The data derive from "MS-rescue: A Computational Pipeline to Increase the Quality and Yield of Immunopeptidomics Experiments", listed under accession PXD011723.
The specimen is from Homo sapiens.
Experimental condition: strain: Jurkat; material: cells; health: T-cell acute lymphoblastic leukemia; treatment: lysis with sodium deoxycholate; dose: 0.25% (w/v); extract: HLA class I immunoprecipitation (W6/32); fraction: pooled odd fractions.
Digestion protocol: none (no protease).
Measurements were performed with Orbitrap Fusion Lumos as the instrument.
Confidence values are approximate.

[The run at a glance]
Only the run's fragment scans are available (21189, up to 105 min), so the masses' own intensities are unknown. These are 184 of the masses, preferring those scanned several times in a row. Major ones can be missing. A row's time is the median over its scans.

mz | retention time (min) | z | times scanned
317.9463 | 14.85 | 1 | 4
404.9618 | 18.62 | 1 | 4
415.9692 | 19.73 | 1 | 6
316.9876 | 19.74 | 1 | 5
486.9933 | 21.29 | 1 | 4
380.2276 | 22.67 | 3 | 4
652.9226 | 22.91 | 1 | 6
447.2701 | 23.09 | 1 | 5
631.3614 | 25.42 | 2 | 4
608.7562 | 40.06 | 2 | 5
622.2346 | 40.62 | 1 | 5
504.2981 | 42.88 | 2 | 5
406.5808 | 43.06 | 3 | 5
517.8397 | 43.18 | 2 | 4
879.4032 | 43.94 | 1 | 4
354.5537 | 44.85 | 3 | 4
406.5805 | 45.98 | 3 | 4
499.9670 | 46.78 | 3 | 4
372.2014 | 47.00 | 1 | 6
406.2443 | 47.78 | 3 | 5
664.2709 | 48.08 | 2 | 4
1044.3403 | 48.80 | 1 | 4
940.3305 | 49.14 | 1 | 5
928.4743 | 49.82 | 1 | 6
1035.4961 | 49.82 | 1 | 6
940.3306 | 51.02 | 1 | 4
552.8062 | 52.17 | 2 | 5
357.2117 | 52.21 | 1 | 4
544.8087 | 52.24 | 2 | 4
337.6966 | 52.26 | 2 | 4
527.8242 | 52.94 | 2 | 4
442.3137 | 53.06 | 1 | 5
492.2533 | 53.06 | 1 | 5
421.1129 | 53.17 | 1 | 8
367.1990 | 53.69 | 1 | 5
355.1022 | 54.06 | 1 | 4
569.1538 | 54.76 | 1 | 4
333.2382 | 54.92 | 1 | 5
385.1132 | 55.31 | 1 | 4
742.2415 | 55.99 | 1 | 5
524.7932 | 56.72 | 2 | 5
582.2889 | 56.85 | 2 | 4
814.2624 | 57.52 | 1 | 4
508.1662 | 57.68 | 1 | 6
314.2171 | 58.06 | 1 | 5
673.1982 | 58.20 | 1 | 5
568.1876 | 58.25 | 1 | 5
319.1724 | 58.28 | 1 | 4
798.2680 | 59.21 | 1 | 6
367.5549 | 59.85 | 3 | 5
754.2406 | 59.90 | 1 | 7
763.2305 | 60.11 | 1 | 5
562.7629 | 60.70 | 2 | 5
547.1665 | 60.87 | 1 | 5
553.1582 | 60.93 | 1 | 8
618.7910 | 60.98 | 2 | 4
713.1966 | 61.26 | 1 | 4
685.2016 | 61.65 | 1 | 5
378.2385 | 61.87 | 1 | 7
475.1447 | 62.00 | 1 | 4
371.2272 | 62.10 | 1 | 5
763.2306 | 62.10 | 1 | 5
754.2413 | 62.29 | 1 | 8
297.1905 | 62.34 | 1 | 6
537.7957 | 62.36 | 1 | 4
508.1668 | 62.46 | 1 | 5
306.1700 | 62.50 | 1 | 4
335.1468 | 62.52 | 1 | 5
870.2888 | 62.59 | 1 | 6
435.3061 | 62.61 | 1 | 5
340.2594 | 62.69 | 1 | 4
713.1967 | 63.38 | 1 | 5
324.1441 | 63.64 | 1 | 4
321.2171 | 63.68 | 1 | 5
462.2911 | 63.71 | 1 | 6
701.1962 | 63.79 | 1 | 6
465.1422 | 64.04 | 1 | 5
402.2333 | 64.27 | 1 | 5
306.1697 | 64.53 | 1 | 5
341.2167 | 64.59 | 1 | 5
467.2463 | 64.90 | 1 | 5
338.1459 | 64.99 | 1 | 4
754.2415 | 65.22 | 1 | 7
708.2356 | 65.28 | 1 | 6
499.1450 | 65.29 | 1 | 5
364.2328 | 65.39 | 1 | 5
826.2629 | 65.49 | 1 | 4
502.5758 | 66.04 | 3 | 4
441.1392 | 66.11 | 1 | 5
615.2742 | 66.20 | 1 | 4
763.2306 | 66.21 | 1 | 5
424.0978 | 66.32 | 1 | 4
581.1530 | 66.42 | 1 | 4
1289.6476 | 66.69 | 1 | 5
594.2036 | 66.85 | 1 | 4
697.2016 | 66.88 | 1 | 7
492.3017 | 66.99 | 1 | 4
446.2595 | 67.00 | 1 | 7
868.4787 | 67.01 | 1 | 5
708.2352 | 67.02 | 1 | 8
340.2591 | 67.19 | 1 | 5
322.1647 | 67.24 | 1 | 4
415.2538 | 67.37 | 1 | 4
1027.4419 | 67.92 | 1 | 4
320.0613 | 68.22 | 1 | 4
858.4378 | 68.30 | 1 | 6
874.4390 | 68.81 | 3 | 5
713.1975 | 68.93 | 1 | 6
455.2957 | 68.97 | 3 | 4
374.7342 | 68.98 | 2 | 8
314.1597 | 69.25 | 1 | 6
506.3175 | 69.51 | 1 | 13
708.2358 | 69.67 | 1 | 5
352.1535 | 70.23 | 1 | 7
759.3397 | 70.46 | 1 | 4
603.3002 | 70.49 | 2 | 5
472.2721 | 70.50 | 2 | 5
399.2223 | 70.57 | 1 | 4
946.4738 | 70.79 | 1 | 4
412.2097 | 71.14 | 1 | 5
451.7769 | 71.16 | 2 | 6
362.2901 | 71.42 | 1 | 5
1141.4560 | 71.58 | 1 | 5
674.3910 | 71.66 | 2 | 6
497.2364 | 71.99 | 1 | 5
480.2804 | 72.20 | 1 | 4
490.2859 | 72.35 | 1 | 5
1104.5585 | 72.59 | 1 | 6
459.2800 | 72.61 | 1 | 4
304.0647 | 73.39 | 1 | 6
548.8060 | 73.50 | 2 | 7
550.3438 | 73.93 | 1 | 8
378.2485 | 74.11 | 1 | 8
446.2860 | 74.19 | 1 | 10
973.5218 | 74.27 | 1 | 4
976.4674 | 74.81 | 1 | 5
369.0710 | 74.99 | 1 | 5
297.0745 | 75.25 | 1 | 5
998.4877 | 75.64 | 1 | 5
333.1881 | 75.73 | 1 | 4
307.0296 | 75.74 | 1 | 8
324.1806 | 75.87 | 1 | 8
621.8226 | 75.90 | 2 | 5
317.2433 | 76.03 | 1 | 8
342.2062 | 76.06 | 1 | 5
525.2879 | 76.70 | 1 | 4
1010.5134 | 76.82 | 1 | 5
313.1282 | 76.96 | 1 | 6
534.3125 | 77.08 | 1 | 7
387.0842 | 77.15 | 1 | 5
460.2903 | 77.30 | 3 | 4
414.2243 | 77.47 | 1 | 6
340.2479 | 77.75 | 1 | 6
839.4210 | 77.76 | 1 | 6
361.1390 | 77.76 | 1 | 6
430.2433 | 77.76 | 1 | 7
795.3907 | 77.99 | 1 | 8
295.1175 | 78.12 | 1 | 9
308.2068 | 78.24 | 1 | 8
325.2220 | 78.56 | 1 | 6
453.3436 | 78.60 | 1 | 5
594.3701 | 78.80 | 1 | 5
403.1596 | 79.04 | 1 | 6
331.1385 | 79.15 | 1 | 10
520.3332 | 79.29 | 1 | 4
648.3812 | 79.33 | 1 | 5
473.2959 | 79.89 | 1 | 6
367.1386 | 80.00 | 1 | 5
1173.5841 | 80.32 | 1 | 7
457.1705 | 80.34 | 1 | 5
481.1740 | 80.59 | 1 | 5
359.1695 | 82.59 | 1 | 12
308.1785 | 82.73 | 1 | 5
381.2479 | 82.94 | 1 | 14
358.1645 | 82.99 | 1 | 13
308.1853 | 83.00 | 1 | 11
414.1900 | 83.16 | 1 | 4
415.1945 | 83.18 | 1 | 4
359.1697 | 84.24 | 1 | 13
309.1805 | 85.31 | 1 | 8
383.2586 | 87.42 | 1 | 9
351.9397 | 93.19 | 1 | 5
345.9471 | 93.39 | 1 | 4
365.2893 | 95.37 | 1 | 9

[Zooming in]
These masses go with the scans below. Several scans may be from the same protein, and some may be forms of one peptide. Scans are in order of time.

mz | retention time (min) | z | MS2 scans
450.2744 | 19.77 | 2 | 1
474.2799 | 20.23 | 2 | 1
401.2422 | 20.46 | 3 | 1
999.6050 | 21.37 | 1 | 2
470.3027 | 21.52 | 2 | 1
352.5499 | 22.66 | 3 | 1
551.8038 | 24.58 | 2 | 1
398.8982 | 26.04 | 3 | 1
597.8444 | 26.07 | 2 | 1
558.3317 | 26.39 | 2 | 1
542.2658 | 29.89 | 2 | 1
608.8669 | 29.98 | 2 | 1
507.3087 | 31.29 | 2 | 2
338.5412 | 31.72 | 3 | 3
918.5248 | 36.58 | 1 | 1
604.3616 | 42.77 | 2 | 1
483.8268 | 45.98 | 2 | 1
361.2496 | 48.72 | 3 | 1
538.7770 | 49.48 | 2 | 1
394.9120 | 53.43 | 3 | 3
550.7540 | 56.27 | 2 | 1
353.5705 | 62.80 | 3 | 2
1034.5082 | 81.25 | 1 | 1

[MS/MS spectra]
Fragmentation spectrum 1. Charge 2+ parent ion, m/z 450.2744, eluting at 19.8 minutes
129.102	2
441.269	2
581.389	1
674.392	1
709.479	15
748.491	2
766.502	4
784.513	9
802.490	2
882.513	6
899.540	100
Fragment annotation: y6 = 674.392, y7 +K = 802.490, b5 = 581.389, b6 +K = 709.479, b7 +G = 766.502, b7-18 = 748.491, prec-18^2+ = 441.269, prec = 899.540
What it could be: {"PKRKAKGD": "99%"}

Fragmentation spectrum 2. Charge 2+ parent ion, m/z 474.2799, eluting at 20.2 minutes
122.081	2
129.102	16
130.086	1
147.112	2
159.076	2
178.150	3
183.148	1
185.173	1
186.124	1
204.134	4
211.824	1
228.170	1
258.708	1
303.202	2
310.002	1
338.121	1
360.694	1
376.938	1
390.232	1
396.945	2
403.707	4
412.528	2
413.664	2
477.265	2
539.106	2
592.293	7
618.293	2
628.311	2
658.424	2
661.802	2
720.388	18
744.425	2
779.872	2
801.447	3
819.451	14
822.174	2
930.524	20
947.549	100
Fragment annotation: y1 +K = 147.112, y2 +G = 204.134, y3 +V = 303.202, y4 +S = 390.232, y5 +S = 477.265, y6 +D = 592.293, y7 +K = 720.388, y7^2+ = 360.694, y8 +V = 819.451, b2 +KV = 228.170, b7 = 744.425, b8 +G = 801.447, y1-18 = 129.102, y1-17 = 130.086, y2-18 = 186.124, prec = 947.549
What it could be: {"KVKDSSVGK": "99%"}

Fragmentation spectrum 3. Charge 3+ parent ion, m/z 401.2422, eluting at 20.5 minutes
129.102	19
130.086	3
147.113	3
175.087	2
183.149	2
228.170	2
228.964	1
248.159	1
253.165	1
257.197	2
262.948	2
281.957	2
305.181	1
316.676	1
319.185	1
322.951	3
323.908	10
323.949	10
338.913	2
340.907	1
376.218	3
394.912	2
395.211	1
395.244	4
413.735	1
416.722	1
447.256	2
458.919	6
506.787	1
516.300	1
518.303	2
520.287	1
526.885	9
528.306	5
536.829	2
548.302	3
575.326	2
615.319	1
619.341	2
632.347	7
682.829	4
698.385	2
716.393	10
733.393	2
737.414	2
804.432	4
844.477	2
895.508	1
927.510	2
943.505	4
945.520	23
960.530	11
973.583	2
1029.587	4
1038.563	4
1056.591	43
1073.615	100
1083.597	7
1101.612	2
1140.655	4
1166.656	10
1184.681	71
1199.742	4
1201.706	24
Fragment annotation: y1 +K = 147.113, y2 +T = 248.159, y4 +NR = 518.303, y5 +G = 575.326, y6 +G = 632.347, y6^2+ = 316.676, y7 +T = 733.393, y8 +A = 804.432, y9 +R = 960.530, y10 +L = 1073.615, b10^2+ = 528.306, y1-18 = 129.102, y1-17 = 130.086, y6-17 = 615.319, y9-17 = 943.505, y10-17 = 1056.591, prec = 1201.706
What it could be: {"KLRATGGNRTK": "99%"}
Likely also present: KVKKPATAAGTK (3+), giving b2 = 228.170, y3 = 305.181, y4 = 376.218, y5 = 447.256, y6 = 548.302, y7 = 619.341, y8 = 716.393

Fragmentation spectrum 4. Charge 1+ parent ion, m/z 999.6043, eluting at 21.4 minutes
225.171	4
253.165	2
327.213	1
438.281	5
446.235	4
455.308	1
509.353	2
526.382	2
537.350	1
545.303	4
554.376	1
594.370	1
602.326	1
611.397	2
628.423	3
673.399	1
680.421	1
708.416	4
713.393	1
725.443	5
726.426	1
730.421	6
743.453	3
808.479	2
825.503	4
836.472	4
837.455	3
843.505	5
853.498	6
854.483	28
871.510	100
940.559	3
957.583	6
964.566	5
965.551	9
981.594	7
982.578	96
Fragment annotation: y4 = 446.235, y5 +V = 545.303, y6 +K = 673.399, y7 +G = 730.421, y8 +I = 843.505, b3 +RIG = 327.213, b4 +K = 455.308, b5 +V = 554.376, b6 +G = 611.397, b7 +N = 725.443, b8 +Q = 853.498, y7-17 = 713.393, b4-17 = 438.281, b5-17 = 537.350, b6-17 = 594.370, b7-17 = 708.416, b8-17 = 836.472, a5 = 526.382, a8 = 825.503, prec-18 = 981.594, prec-17 = 982.578
What it could be: {"RIGKVGNQK": "99%"}

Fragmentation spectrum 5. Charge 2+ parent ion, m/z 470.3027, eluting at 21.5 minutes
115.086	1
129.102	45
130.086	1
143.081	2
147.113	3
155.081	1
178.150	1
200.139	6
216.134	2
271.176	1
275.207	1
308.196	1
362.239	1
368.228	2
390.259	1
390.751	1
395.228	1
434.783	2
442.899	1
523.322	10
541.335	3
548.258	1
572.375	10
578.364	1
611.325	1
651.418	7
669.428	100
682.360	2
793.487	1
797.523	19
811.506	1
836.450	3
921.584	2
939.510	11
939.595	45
Fragment annotation: y1 +K = 147.113, y2 +K = 275.207, y3 +S = 362.239, y5 +PI = 572.375, y6 +P = 669.428, y7 +K = 797.523, y8^2+ +A = 434.783, b2 +AA = 143.081, b3 +K = 271.176, b4 +P = 368.228, b6 +PI = 578.364, b8 +SK = 793.487, y1-18 = 129.102, y1-17 = 130.086, y6-18 = 651.418, y7-18^2+ = 390.259, y7-17^2+ = 390.751, a2 = 115.086, prec = 939.595, int. AK = 200.139, int. SK = 216.134, int. PPI = 308.196, int. PPIS = 395.228, int. PPISK = 523.322
What it could be: {"AAKPPISKK": "99%"}

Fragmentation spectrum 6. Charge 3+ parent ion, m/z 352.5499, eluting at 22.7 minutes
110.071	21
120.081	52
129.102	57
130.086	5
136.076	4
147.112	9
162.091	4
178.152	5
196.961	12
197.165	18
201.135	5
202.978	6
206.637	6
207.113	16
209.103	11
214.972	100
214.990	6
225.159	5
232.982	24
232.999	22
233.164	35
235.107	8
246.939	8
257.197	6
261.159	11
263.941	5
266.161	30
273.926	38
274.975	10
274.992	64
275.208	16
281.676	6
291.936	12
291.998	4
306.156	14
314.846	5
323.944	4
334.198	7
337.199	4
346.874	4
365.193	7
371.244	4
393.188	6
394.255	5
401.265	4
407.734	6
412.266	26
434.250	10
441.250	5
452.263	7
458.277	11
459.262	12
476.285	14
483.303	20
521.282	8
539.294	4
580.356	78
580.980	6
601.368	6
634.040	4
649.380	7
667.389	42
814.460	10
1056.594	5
Fragment annotation: y1 +K = 147.112, y2 +K = 275.208, y3 +H = 412.266, y3^2+ = 206.637, y4 +A = 483.303, y5 +P = 580.356, y6 +S = 667.389, y6^2+ = 334.198, y7 +F = 814.460, y7^2+ = 407.734, b4 = 476.285, y1-18 = 129.102, y1-17 = 130.086, y2-18 = 257.197, y3-18 = 394.255, y6-18 = 649.380, b2-17 = 225.159, b3-18 = 371.244, b4-18 = 458.277, b4-17 = 459.262, prec-17^3+ = 346.874, int. PAH = 306.156, int. AHK = 337.199, int. SPAH = 393.188, int. PAHK = 434.250, imm(H) = 110.071, imm(F) = 120.081
What it could be: {"KLFSPAHKK": "99%"}

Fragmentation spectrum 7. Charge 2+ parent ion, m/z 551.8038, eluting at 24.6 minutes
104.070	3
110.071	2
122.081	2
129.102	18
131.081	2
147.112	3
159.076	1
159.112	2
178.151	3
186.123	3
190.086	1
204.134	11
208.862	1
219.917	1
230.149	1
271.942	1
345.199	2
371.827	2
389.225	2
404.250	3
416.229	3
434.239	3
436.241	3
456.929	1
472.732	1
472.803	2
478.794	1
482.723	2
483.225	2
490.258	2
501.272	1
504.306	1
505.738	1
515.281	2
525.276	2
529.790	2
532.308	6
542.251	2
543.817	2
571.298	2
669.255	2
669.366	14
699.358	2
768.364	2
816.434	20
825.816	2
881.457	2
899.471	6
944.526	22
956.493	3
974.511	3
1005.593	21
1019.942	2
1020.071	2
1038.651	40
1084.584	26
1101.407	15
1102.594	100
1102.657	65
Fragment annotation: y1 +K = 147.112, y2 +G = 204.134, y4 +SI = 404.250, y5 +Q = 532.308, y6 +H = 669.366, y7 +F = 816.434, y8 +K = 944.526, b2 +GT = 159.076, b4 +KF = 434.239, b5 +H = 571.298, b6 +Q = 699.358, b8 +SI = 899.471, b9 +G = 956.493, y1-18 = 129.102, y2-18 = 186.123, y5-17 = 515.281, b4-18 = 416.229, b8-18 = 881.457, a2 = 131.081, prec = 1102.594, imm(H) = 110.071
What it could be: {"GTKFHQSIGK": "99%"}

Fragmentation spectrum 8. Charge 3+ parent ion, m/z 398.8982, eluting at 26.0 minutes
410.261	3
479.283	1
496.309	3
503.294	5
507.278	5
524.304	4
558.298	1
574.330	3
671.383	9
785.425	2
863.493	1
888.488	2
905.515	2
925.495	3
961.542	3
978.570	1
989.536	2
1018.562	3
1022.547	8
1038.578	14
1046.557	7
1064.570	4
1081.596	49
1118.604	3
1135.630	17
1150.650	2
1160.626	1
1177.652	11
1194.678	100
Fragment annotation: y5 = 503.294, y6 +A = 574.330, y7 +P = 671.383, y8 +N = 785.425, y10 +PR = 1038.578, b3 +RPR = 410.261, b4 +N = 524.304, b8 = 905.515, b4-17 = 507.278, b8-17 = 888.488, b9-17 = 989.536, b10-17 = 1046.557, a4 = 496.309, prec = 1194.678
What it could be: {"RPRNPAGRTGL": "99%"}

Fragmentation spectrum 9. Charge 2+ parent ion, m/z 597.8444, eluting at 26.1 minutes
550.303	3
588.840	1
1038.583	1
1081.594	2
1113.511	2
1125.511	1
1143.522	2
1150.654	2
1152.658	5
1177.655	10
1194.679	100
Fragment annotation: y10 = 1038.583, prec-18^2+ = 588.840, prec = 1194.679
What it could be: {"RPRNPAGRTGL": "60%", "something unlisted": "40%"}

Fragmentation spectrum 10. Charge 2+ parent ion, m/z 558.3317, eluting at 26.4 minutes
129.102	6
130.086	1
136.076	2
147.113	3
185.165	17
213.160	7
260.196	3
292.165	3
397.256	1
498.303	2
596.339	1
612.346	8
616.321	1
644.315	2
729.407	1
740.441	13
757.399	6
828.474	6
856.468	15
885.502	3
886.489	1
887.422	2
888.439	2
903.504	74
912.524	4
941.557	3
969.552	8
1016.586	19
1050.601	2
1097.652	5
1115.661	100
Fragment annotation: y1 +K = 147.113, y2 +I = 260.196, y3 +H = 397.256, y4 +T = 498.303, y5 +N = 612.346, y6 +K = 740.441, y7 +Y = 903.504, y8 +I = 1016.586, b2 +VI = 213.160, b7 = 856.468, b8 +I = 969.552, y1-18 = 129.102, y1-17 = 130.086, y7-18 = 885.502, a2 = 185.165, a7 = 828.474, a8 = 941.557, prec = 1115.661, int. YK = 292.165, imm(Y) = 136.076
What it could be: {"VIYKNTHIK": "99%"}

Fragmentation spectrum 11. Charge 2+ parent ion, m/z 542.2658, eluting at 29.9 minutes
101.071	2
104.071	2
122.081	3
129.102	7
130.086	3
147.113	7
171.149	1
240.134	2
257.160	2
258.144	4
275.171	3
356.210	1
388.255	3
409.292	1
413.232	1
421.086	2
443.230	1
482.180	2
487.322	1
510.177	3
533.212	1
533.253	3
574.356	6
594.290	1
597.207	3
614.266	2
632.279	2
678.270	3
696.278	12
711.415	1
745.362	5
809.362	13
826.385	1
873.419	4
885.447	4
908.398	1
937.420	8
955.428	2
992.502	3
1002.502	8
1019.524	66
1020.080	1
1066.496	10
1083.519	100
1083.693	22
Fragment annotation: y1 +K = 147.113, y2 +Q = 275.171, y3 +L = 388.255, y4 +V = 487.322, y5 +S = 574.356, y6 +H = 711.415, y6^2+ = 356.210, y7^2+ +N = 413.232, b4 = 510.177, b5 +S = 597.207, b6 +V = 696.278, b7 +L = 809.362, b8 +Q = 937.420, y1-18 = 129.102, y1-17 = 130.086, y2-18 = 257.160, y2-17 = 258.144, b5-64 = 533.212, b6-64 = 632.279, b6-18 = 678.270, b7-64 = 745.362, b8-64 = 873.419, a4 = 482.180, prec = 1083.519, imm(Q) = 101.071
What it could be: {"[-17.0265]-QM[+15.9949]NHSVLQK": "99%"}

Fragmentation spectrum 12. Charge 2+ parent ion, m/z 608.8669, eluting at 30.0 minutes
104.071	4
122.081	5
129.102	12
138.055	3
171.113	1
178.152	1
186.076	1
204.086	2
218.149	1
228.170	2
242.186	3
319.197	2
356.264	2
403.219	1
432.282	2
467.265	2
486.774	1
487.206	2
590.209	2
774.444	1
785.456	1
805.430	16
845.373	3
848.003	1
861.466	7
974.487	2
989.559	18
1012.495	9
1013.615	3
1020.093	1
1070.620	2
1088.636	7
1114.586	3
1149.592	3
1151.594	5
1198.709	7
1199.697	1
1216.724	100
Fragment annotation: y2 +AK = 218.149, y3 +T = 319.197, y4 +I = 432.282, y8 = 861.466, y9 +K = 989.559, y10 +V = 1088.636, b2 +KV = 228.170, b3 +K = 356.264, b7 = 785.456, b10 +ITA = 1070.620, y1-18 = 129.102, y9-17^2+ = 486.774, prec = 1216.724
What it could be: {"KVKSLNDITAK": "99%"}

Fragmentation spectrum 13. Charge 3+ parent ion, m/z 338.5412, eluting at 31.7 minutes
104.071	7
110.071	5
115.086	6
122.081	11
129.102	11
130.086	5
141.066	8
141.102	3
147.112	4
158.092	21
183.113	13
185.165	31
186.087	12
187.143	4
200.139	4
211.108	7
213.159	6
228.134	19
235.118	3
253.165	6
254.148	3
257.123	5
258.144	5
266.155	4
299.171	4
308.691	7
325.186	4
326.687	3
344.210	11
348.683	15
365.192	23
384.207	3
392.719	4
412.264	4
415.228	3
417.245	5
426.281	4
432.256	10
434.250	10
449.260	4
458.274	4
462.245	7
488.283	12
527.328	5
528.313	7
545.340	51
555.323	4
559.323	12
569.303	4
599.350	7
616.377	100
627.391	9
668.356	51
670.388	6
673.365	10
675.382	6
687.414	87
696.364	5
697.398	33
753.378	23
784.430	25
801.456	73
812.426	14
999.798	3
Fragment annotation: y1 +K = 147.112, y3 +RE = 432.256, y4 +L = 545.340, y5 +A = 616.377, y5^2+ = 308.691, y6 +A = 687.414, y6^2+ = 344.210, y7 +N = 801.456, b2 +VL = 213.159, y1-18 = 129.102, y1-17 = 130.086, y2-18 = 258.144, y3-17 = 415.228, y4-18 = 527.328, y4-17 = 528.313, y5-17 = 599.350, y6-17 = 670.388, y7-17 = 784.430, y7-17^2+ = 392.719, y8-17^2+ = 449.260, a2 = 185.165, int. NA-28 = 158.092, int. NA = 186.087, int. LN-28 = 200.139, int. LN = 228.134, int. NAA = 257.123, int. LNA = 299.171, int. AALR = 412.264
What it could be: {"VLNAALREK": "99%"}

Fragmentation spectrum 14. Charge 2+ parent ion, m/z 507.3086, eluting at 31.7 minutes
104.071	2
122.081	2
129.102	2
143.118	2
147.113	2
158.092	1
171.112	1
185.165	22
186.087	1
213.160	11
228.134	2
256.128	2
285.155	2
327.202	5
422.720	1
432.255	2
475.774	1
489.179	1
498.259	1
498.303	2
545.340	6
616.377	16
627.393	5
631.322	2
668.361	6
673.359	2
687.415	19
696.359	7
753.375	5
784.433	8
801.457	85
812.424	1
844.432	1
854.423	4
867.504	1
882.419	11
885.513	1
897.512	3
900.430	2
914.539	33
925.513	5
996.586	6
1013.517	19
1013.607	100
The same neutral mass as scan 13, in a different charge state and at about the same time. Shared peaks include scan 13's b2, y1, y3, y4, y5, y6 and y7.
Fragment annotation: y1 +K = 147.113, y3 +RE = 432.255, y4 +L = 545.340, y5 +A = 616.377, y6 +A = 687.415, y7 +N = 801.457, y8 +L = 914.539, b2 +VL = 213.160, b3 +N = 327.202, b8 = 867.504, y1-18 = 129.102, y7-17 = 784.433, y8-17 = 897.512, a2 = 185.165, prec-18^2+ = 498.303, prec = 1013.607, int. NA-28 = 158.092, int. NA = 186.087, int. LN = 228.134
What it could be: {"VLNAALREK": "99%"}

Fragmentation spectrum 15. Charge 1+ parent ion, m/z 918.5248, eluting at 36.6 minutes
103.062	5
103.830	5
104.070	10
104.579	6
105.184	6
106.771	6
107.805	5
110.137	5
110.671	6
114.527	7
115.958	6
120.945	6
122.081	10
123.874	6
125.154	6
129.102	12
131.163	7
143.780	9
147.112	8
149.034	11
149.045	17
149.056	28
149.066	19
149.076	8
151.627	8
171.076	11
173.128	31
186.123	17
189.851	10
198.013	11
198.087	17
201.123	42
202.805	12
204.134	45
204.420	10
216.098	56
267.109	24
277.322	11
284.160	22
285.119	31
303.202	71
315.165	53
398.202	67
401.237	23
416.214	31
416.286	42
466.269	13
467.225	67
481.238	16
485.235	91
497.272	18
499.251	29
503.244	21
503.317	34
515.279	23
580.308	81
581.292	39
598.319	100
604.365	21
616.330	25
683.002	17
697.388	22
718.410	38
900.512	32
Fragment annotation: y1 +K = 147.112, y2 +G = 204.134, y3 +V = 303.202, y4 +L = 416.286, y5 +S = 503.317, y6 +T = 604.365, y7 +N = 718.410, b2 +TV = 201.123, b3 +N = 315.165, b4 +T = 416.214, b5 +S = 503.244, b6 +L = 616.330, y1-18 = 129.102, y2-18 = 186.123, b4-18 = 398.202, b5-18 = 485.235, b6-18 = 598.319, b7-18 = 697.388, a2 = 173.128, prec-18 = 900.512, int. NT-18 = 198.087, int. NT = 216.098, int. TSLV = 401.237
What it could be: {"TVNTSLVGK": "99%"}

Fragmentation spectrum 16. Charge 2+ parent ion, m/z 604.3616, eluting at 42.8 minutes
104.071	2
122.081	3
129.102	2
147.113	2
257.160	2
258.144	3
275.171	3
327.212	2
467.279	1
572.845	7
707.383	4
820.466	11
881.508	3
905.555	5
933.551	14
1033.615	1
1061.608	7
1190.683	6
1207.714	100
Fragment annotation: y1 +K = 147.113, y2 +Q = 275.171, y8 = 881.508, b3 +GLR = 327.212, b7 = 707.383, b8 +L = 820.466, b9 +I = 933.551, b9^2+ = 467.279, b10 +Q = 1061.608, y1-18 = 129.102, y2-18 = 257.160, y2-17 = 258.144, a9 = 905.555, a10 = 1033.615, prec = 1207.714
What it could be: {"GLRPGPELIQK": "99%"}

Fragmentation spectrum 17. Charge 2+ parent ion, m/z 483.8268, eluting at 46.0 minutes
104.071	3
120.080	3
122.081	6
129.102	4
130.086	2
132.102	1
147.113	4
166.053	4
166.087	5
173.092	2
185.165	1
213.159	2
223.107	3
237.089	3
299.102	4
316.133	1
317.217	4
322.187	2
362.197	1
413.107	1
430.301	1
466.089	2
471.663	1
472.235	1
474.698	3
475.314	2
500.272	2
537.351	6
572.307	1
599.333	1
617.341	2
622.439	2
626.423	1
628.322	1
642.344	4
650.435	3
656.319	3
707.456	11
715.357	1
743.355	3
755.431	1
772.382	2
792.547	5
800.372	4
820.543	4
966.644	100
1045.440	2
Fragment annotation: y1 +K = 147.113, y3 +GL = 317.217, y4 +I = 430.301, y6 +PV = 626.423, b5 = 537.351, b6 +I = 650.435, b7 +G = 707.456, b8 +L = 820.543, y1-18 = 129.102, y1-17 = 130.086, a6 = 622.439, a8 = 792.547, prec-17^2+ = 475.314, prec = 966.644
What it could be: {"RIAPVIGLK": "99%"}

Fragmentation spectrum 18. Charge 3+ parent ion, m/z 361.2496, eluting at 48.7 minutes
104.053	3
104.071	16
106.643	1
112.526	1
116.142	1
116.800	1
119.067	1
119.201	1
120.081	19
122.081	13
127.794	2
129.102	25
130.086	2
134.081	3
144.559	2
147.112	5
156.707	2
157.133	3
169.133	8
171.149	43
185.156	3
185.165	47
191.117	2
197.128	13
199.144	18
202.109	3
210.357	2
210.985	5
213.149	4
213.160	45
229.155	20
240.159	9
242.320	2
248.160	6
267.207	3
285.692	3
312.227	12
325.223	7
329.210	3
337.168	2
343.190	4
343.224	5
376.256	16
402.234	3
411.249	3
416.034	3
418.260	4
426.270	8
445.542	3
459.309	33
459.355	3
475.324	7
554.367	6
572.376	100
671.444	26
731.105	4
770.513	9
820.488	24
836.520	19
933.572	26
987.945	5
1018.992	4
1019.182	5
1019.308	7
Fragment annotation: y1 +K = 147.112, y2 +T = 248.160, y3 +K = 376.256, y4 +V = 475.324, y5 +P = 572.376, y6 +V = 671.444, y7 +V = 770.513, b2 +VV = 199.144, b3 +L = 312.227, y1-18 = 129.102, y1-17 = 130.086, y5-18 = 554.367, b9-18^2+ = 459.309, a2 = 171.149, int. VP-28 = 169.133, int. VL-28 = 185.165, int. VP = 197.128, int. VL = 213.160, int. PVK = 325.223, int. PVKT = 426.270
What it could be: {"VVLVVPVKTK": "99%"}

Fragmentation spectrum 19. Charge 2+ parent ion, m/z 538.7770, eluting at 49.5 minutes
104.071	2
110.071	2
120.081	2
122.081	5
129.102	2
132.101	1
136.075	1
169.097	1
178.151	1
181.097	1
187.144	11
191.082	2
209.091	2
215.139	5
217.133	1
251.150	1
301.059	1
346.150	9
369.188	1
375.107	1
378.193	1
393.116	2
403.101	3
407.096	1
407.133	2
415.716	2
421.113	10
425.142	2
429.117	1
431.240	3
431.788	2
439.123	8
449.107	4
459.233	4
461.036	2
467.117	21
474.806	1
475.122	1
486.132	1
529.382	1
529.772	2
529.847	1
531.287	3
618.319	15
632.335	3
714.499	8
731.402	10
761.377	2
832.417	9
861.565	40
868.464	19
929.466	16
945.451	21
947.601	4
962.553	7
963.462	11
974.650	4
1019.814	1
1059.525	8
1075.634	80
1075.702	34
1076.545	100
Fragment annotation: y1 +L = 132.101, y4 +RQD = 531.287, y5 +S = 618.319, y6 +L = 731.402, y7 +H = 868.464, b2 +[-17.0265]-QP = 209.091, b3 +H = 346.150, b4 +L = 459.233, b7^2+ +SRQ = 415.716, b8 +D = 945.451, b2-18 = 191.082, a2 = 181.097, a4 = 431.240, prec-18^2+ = 529.772, prec = 1076.545, imm(H) = 110.071
What it could be: {"[-17.0265]-QPHLSRQDL": "99%"}
Likely also present: TIFGKIIRK (2+), giving b2 = 215.139, y4 = 529.382, y6 = 714.499, y7 = 861.565, y8 = 974.650

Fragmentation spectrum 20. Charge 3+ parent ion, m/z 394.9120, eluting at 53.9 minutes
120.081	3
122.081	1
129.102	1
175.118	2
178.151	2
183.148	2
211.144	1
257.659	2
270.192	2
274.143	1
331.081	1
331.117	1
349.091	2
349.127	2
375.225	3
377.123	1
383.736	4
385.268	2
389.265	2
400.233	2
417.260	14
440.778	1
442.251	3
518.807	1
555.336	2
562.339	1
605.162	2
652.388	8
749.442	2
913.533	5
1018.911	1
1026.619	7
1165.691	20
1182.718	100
Fragment annotation: y1 +R = 175.118, y6^2+ = 383.736, y7 +F = 913.533, y8 +L = 1026.619, b2 +RL = 270.192, b3 +F = 417.260, b4^2+ +P = 257.659, b7^2+ +PLR = 440.778, y3-17 = 442.251, y4-17 = 555.336, y5-17 = 652.388, y6-17 = 749.442, y6-17^2+ = 375.225, b3-17 = 400.233, a3 = 389.265, prec = 1182.718, imm(F) = 120.081
What it could be: {"RLFPPLRQR": "99%"}

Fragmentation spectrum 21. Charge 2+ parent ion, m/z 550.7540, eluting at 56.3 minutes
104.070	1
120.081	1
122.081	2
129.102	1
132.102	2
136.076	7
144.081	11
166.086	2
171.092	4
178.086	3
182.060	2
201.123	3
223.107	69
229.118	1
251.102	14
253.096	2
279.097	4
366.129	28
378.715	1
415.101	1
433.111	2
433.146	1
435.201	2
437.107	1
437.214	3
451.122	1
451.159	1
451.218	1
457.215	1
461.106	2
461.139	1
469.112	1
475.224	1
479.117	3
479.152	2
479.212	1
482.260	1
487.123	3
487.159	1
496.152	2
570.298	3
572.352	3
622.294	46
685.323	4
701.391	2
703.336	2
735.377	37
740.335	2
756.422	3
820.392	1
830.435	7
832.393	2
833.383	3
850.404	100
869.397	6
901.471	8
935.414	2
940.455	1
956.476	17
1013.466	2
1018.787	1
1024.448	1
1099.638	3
Fragment annotation: y1 +F = 166.086, y3 +RD = 437.214, y5 +AN = 622.294, y6 +L = 735.377, y7 +D = 850.404, y8 +Y = 1013.466, b2 +SY = 251.102, b3 +D = 366.129, b4 +L = 479.212, b7 +ANR = 820.392, b8 +D = 935.414, y7-18 = 832.393, y7-17 = 833.383, a2 = 223.107, a4 = 451.218, int. DL-28 = 201.123, int. DL = 229.118, int. YD = 279.097, int. ANRD = 457.215, imm(F) = 120.081, imm(Y) = 136.076
What it could be: {"SYDLANRDF": "99%"}

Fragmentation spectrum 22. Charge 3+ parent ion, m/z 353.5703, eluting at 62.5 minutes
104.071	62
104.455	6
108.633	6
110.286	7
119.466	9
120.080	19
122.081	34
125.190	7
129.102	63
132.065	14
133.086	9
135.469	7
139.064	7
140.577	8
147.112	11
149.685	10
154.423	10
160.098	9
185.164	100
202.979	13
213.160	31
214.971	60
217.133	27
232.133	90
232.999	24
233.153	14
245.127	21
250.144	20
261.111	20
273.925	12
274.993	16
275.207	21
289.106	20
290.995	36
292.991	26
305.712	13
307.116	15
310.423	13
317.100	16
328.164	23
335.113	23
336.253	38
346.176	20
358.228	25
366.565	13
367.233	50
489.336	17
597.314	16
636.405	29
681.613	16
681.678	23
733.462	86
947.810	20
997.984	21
Fragment annotation: y1 +K = 147.112, y2 +K = 275.207, y4 +TI = 489.336, y5 +F = 636.405, y6 +P = 733.462, y6^2+ = 367.233, b2 +LV = 213.160, y1-18 = 129.102, y6-18^2+ = 358.228, a2 = 185.164, int. PFT-18 = 328.164, int. PFT = 346.176, imm(F) = 120.080
What it could be: {"LVIPFTIKK": "99%"}

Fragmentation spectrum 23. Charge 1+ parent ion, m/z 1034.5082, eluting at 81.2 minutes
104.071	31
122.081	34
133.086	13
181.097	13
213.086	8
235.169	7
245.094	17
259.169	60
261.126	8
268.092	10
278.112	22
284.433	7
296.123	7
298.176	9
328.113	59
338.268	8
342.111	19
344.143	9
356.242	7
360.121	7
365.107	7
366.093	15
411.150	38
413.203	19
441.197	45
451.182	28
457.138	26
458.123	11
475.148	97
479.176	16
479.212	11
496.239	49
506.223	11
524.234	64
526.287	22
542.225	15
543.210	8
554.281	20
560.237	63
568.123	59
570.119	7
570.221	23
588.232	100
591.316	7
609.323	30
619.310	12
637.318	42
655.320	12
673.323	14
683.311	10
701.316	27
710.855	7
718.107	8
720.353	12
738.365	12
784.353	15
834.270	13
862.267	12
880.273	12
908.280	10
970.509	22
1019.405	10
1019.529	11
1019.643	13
Fragment annotation: b2 +M[+15.9949]P = 245.094, b3 +D = 360.121, b4 +D = 475.148, b5 +L = 588.232, b6 +L = 701.316, b2-64 = 181.097, b3-64 = 296.123, b4-64 = 411.150, b4-18 = 457.138, b5-64 = 524.234, b5-18 = 570.221, b6-64 = 637.318, b6-18 = 683.311, b7-64 = 738.365, b7-18 = 784.353, a5 = 560.237, a6 = 673.323, prec-64 = 970.509, int. PDD = 328.113, int. DDL = 344.143, int. PDDL = 441.197, int. PDDLL = 554.281
What it could be: {"M[+15.9949]PDDLLTTL": "99%"}

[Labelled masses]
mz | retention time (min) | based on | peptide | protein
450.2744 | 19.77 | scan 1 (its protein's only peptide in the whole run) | PKRKAKGD | HMGN4 (rests on one peptide)
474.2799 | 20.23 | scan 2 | KVKDSSVGK | MLLT11
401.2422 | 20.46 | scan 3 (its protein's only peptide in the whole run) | KLRATGGNRTK | RPS14 (rests on one peptide)
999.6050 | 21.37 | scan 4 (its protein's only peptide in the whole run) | RIGKVGNQK | PSMD7 (rests on one peptide)
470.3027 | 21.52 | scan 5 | AAKPPISKK | ATAD2
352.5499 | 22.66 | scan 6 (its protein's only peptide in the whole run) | KLFSPAHKK | NEIL3 (rests on one peptide)
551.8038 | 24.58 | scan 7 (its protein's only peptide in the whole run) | GTKFHQSIGK | ASH2L (rests on one peptide)
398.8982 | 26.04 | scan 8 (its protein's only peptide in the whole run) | RPRNPAGRTGL | NUDT9 (rests on one peptide)
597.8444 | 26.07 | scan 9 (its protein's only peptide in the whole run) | RPRNPAGRTGL (uncertain) | NUDT9, if the peptide is right (rests on one peptide)
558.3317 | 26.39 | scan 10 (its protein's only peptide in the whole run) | VIYKNTHIK | PARP9 (rests on one peptide)
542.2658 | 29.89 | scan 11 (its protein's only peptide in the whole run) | [-17.0265]-QM[+15.9949]NHSVLQK | DHDDS (rests on one peptide)
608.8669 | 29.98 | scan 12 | KVKSLNDITAK | ATP5PO
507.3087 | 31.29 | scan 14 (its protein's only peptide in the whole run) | VLNAALREK | PPP1R35 (rests on one peptide)
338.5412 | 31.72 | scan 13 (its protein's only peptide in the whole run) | VLNAALREK | PPP1R35 (rests on one peptide)
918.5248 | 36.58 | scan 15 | TVNTSLVGK | CCDC66
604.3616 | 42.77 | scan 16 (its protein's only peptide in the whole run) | GLRPGPELIQK | QTRT1 (rests on one peptide)
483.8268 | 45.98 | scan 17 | RIAPVIGLK | RPP38
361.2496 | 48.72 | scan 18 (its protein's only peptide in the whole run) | VVLVVPVKTK | XPNPEP1 (rests on one peptide)
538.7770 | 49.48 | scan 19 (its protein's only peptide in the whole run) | [-17.0265]-QPHLSRQDL | EIF2S3B (or a close relative) (rests on one peptide)
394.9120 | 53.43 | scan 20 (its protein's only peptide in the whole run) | RLFPPLRQR | UBAC2 (rests on one peptide)
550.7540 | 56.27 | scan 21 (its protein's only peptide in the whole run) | SYDLANRDF | DICER1 (rests on one peptide)
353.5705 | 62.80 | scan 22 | LVIPFTIKK | FLNA
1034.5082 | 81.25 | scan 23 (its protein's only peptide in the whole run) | M[+15.9949]PDDLLTTL | ATF4 (rests on one peptide)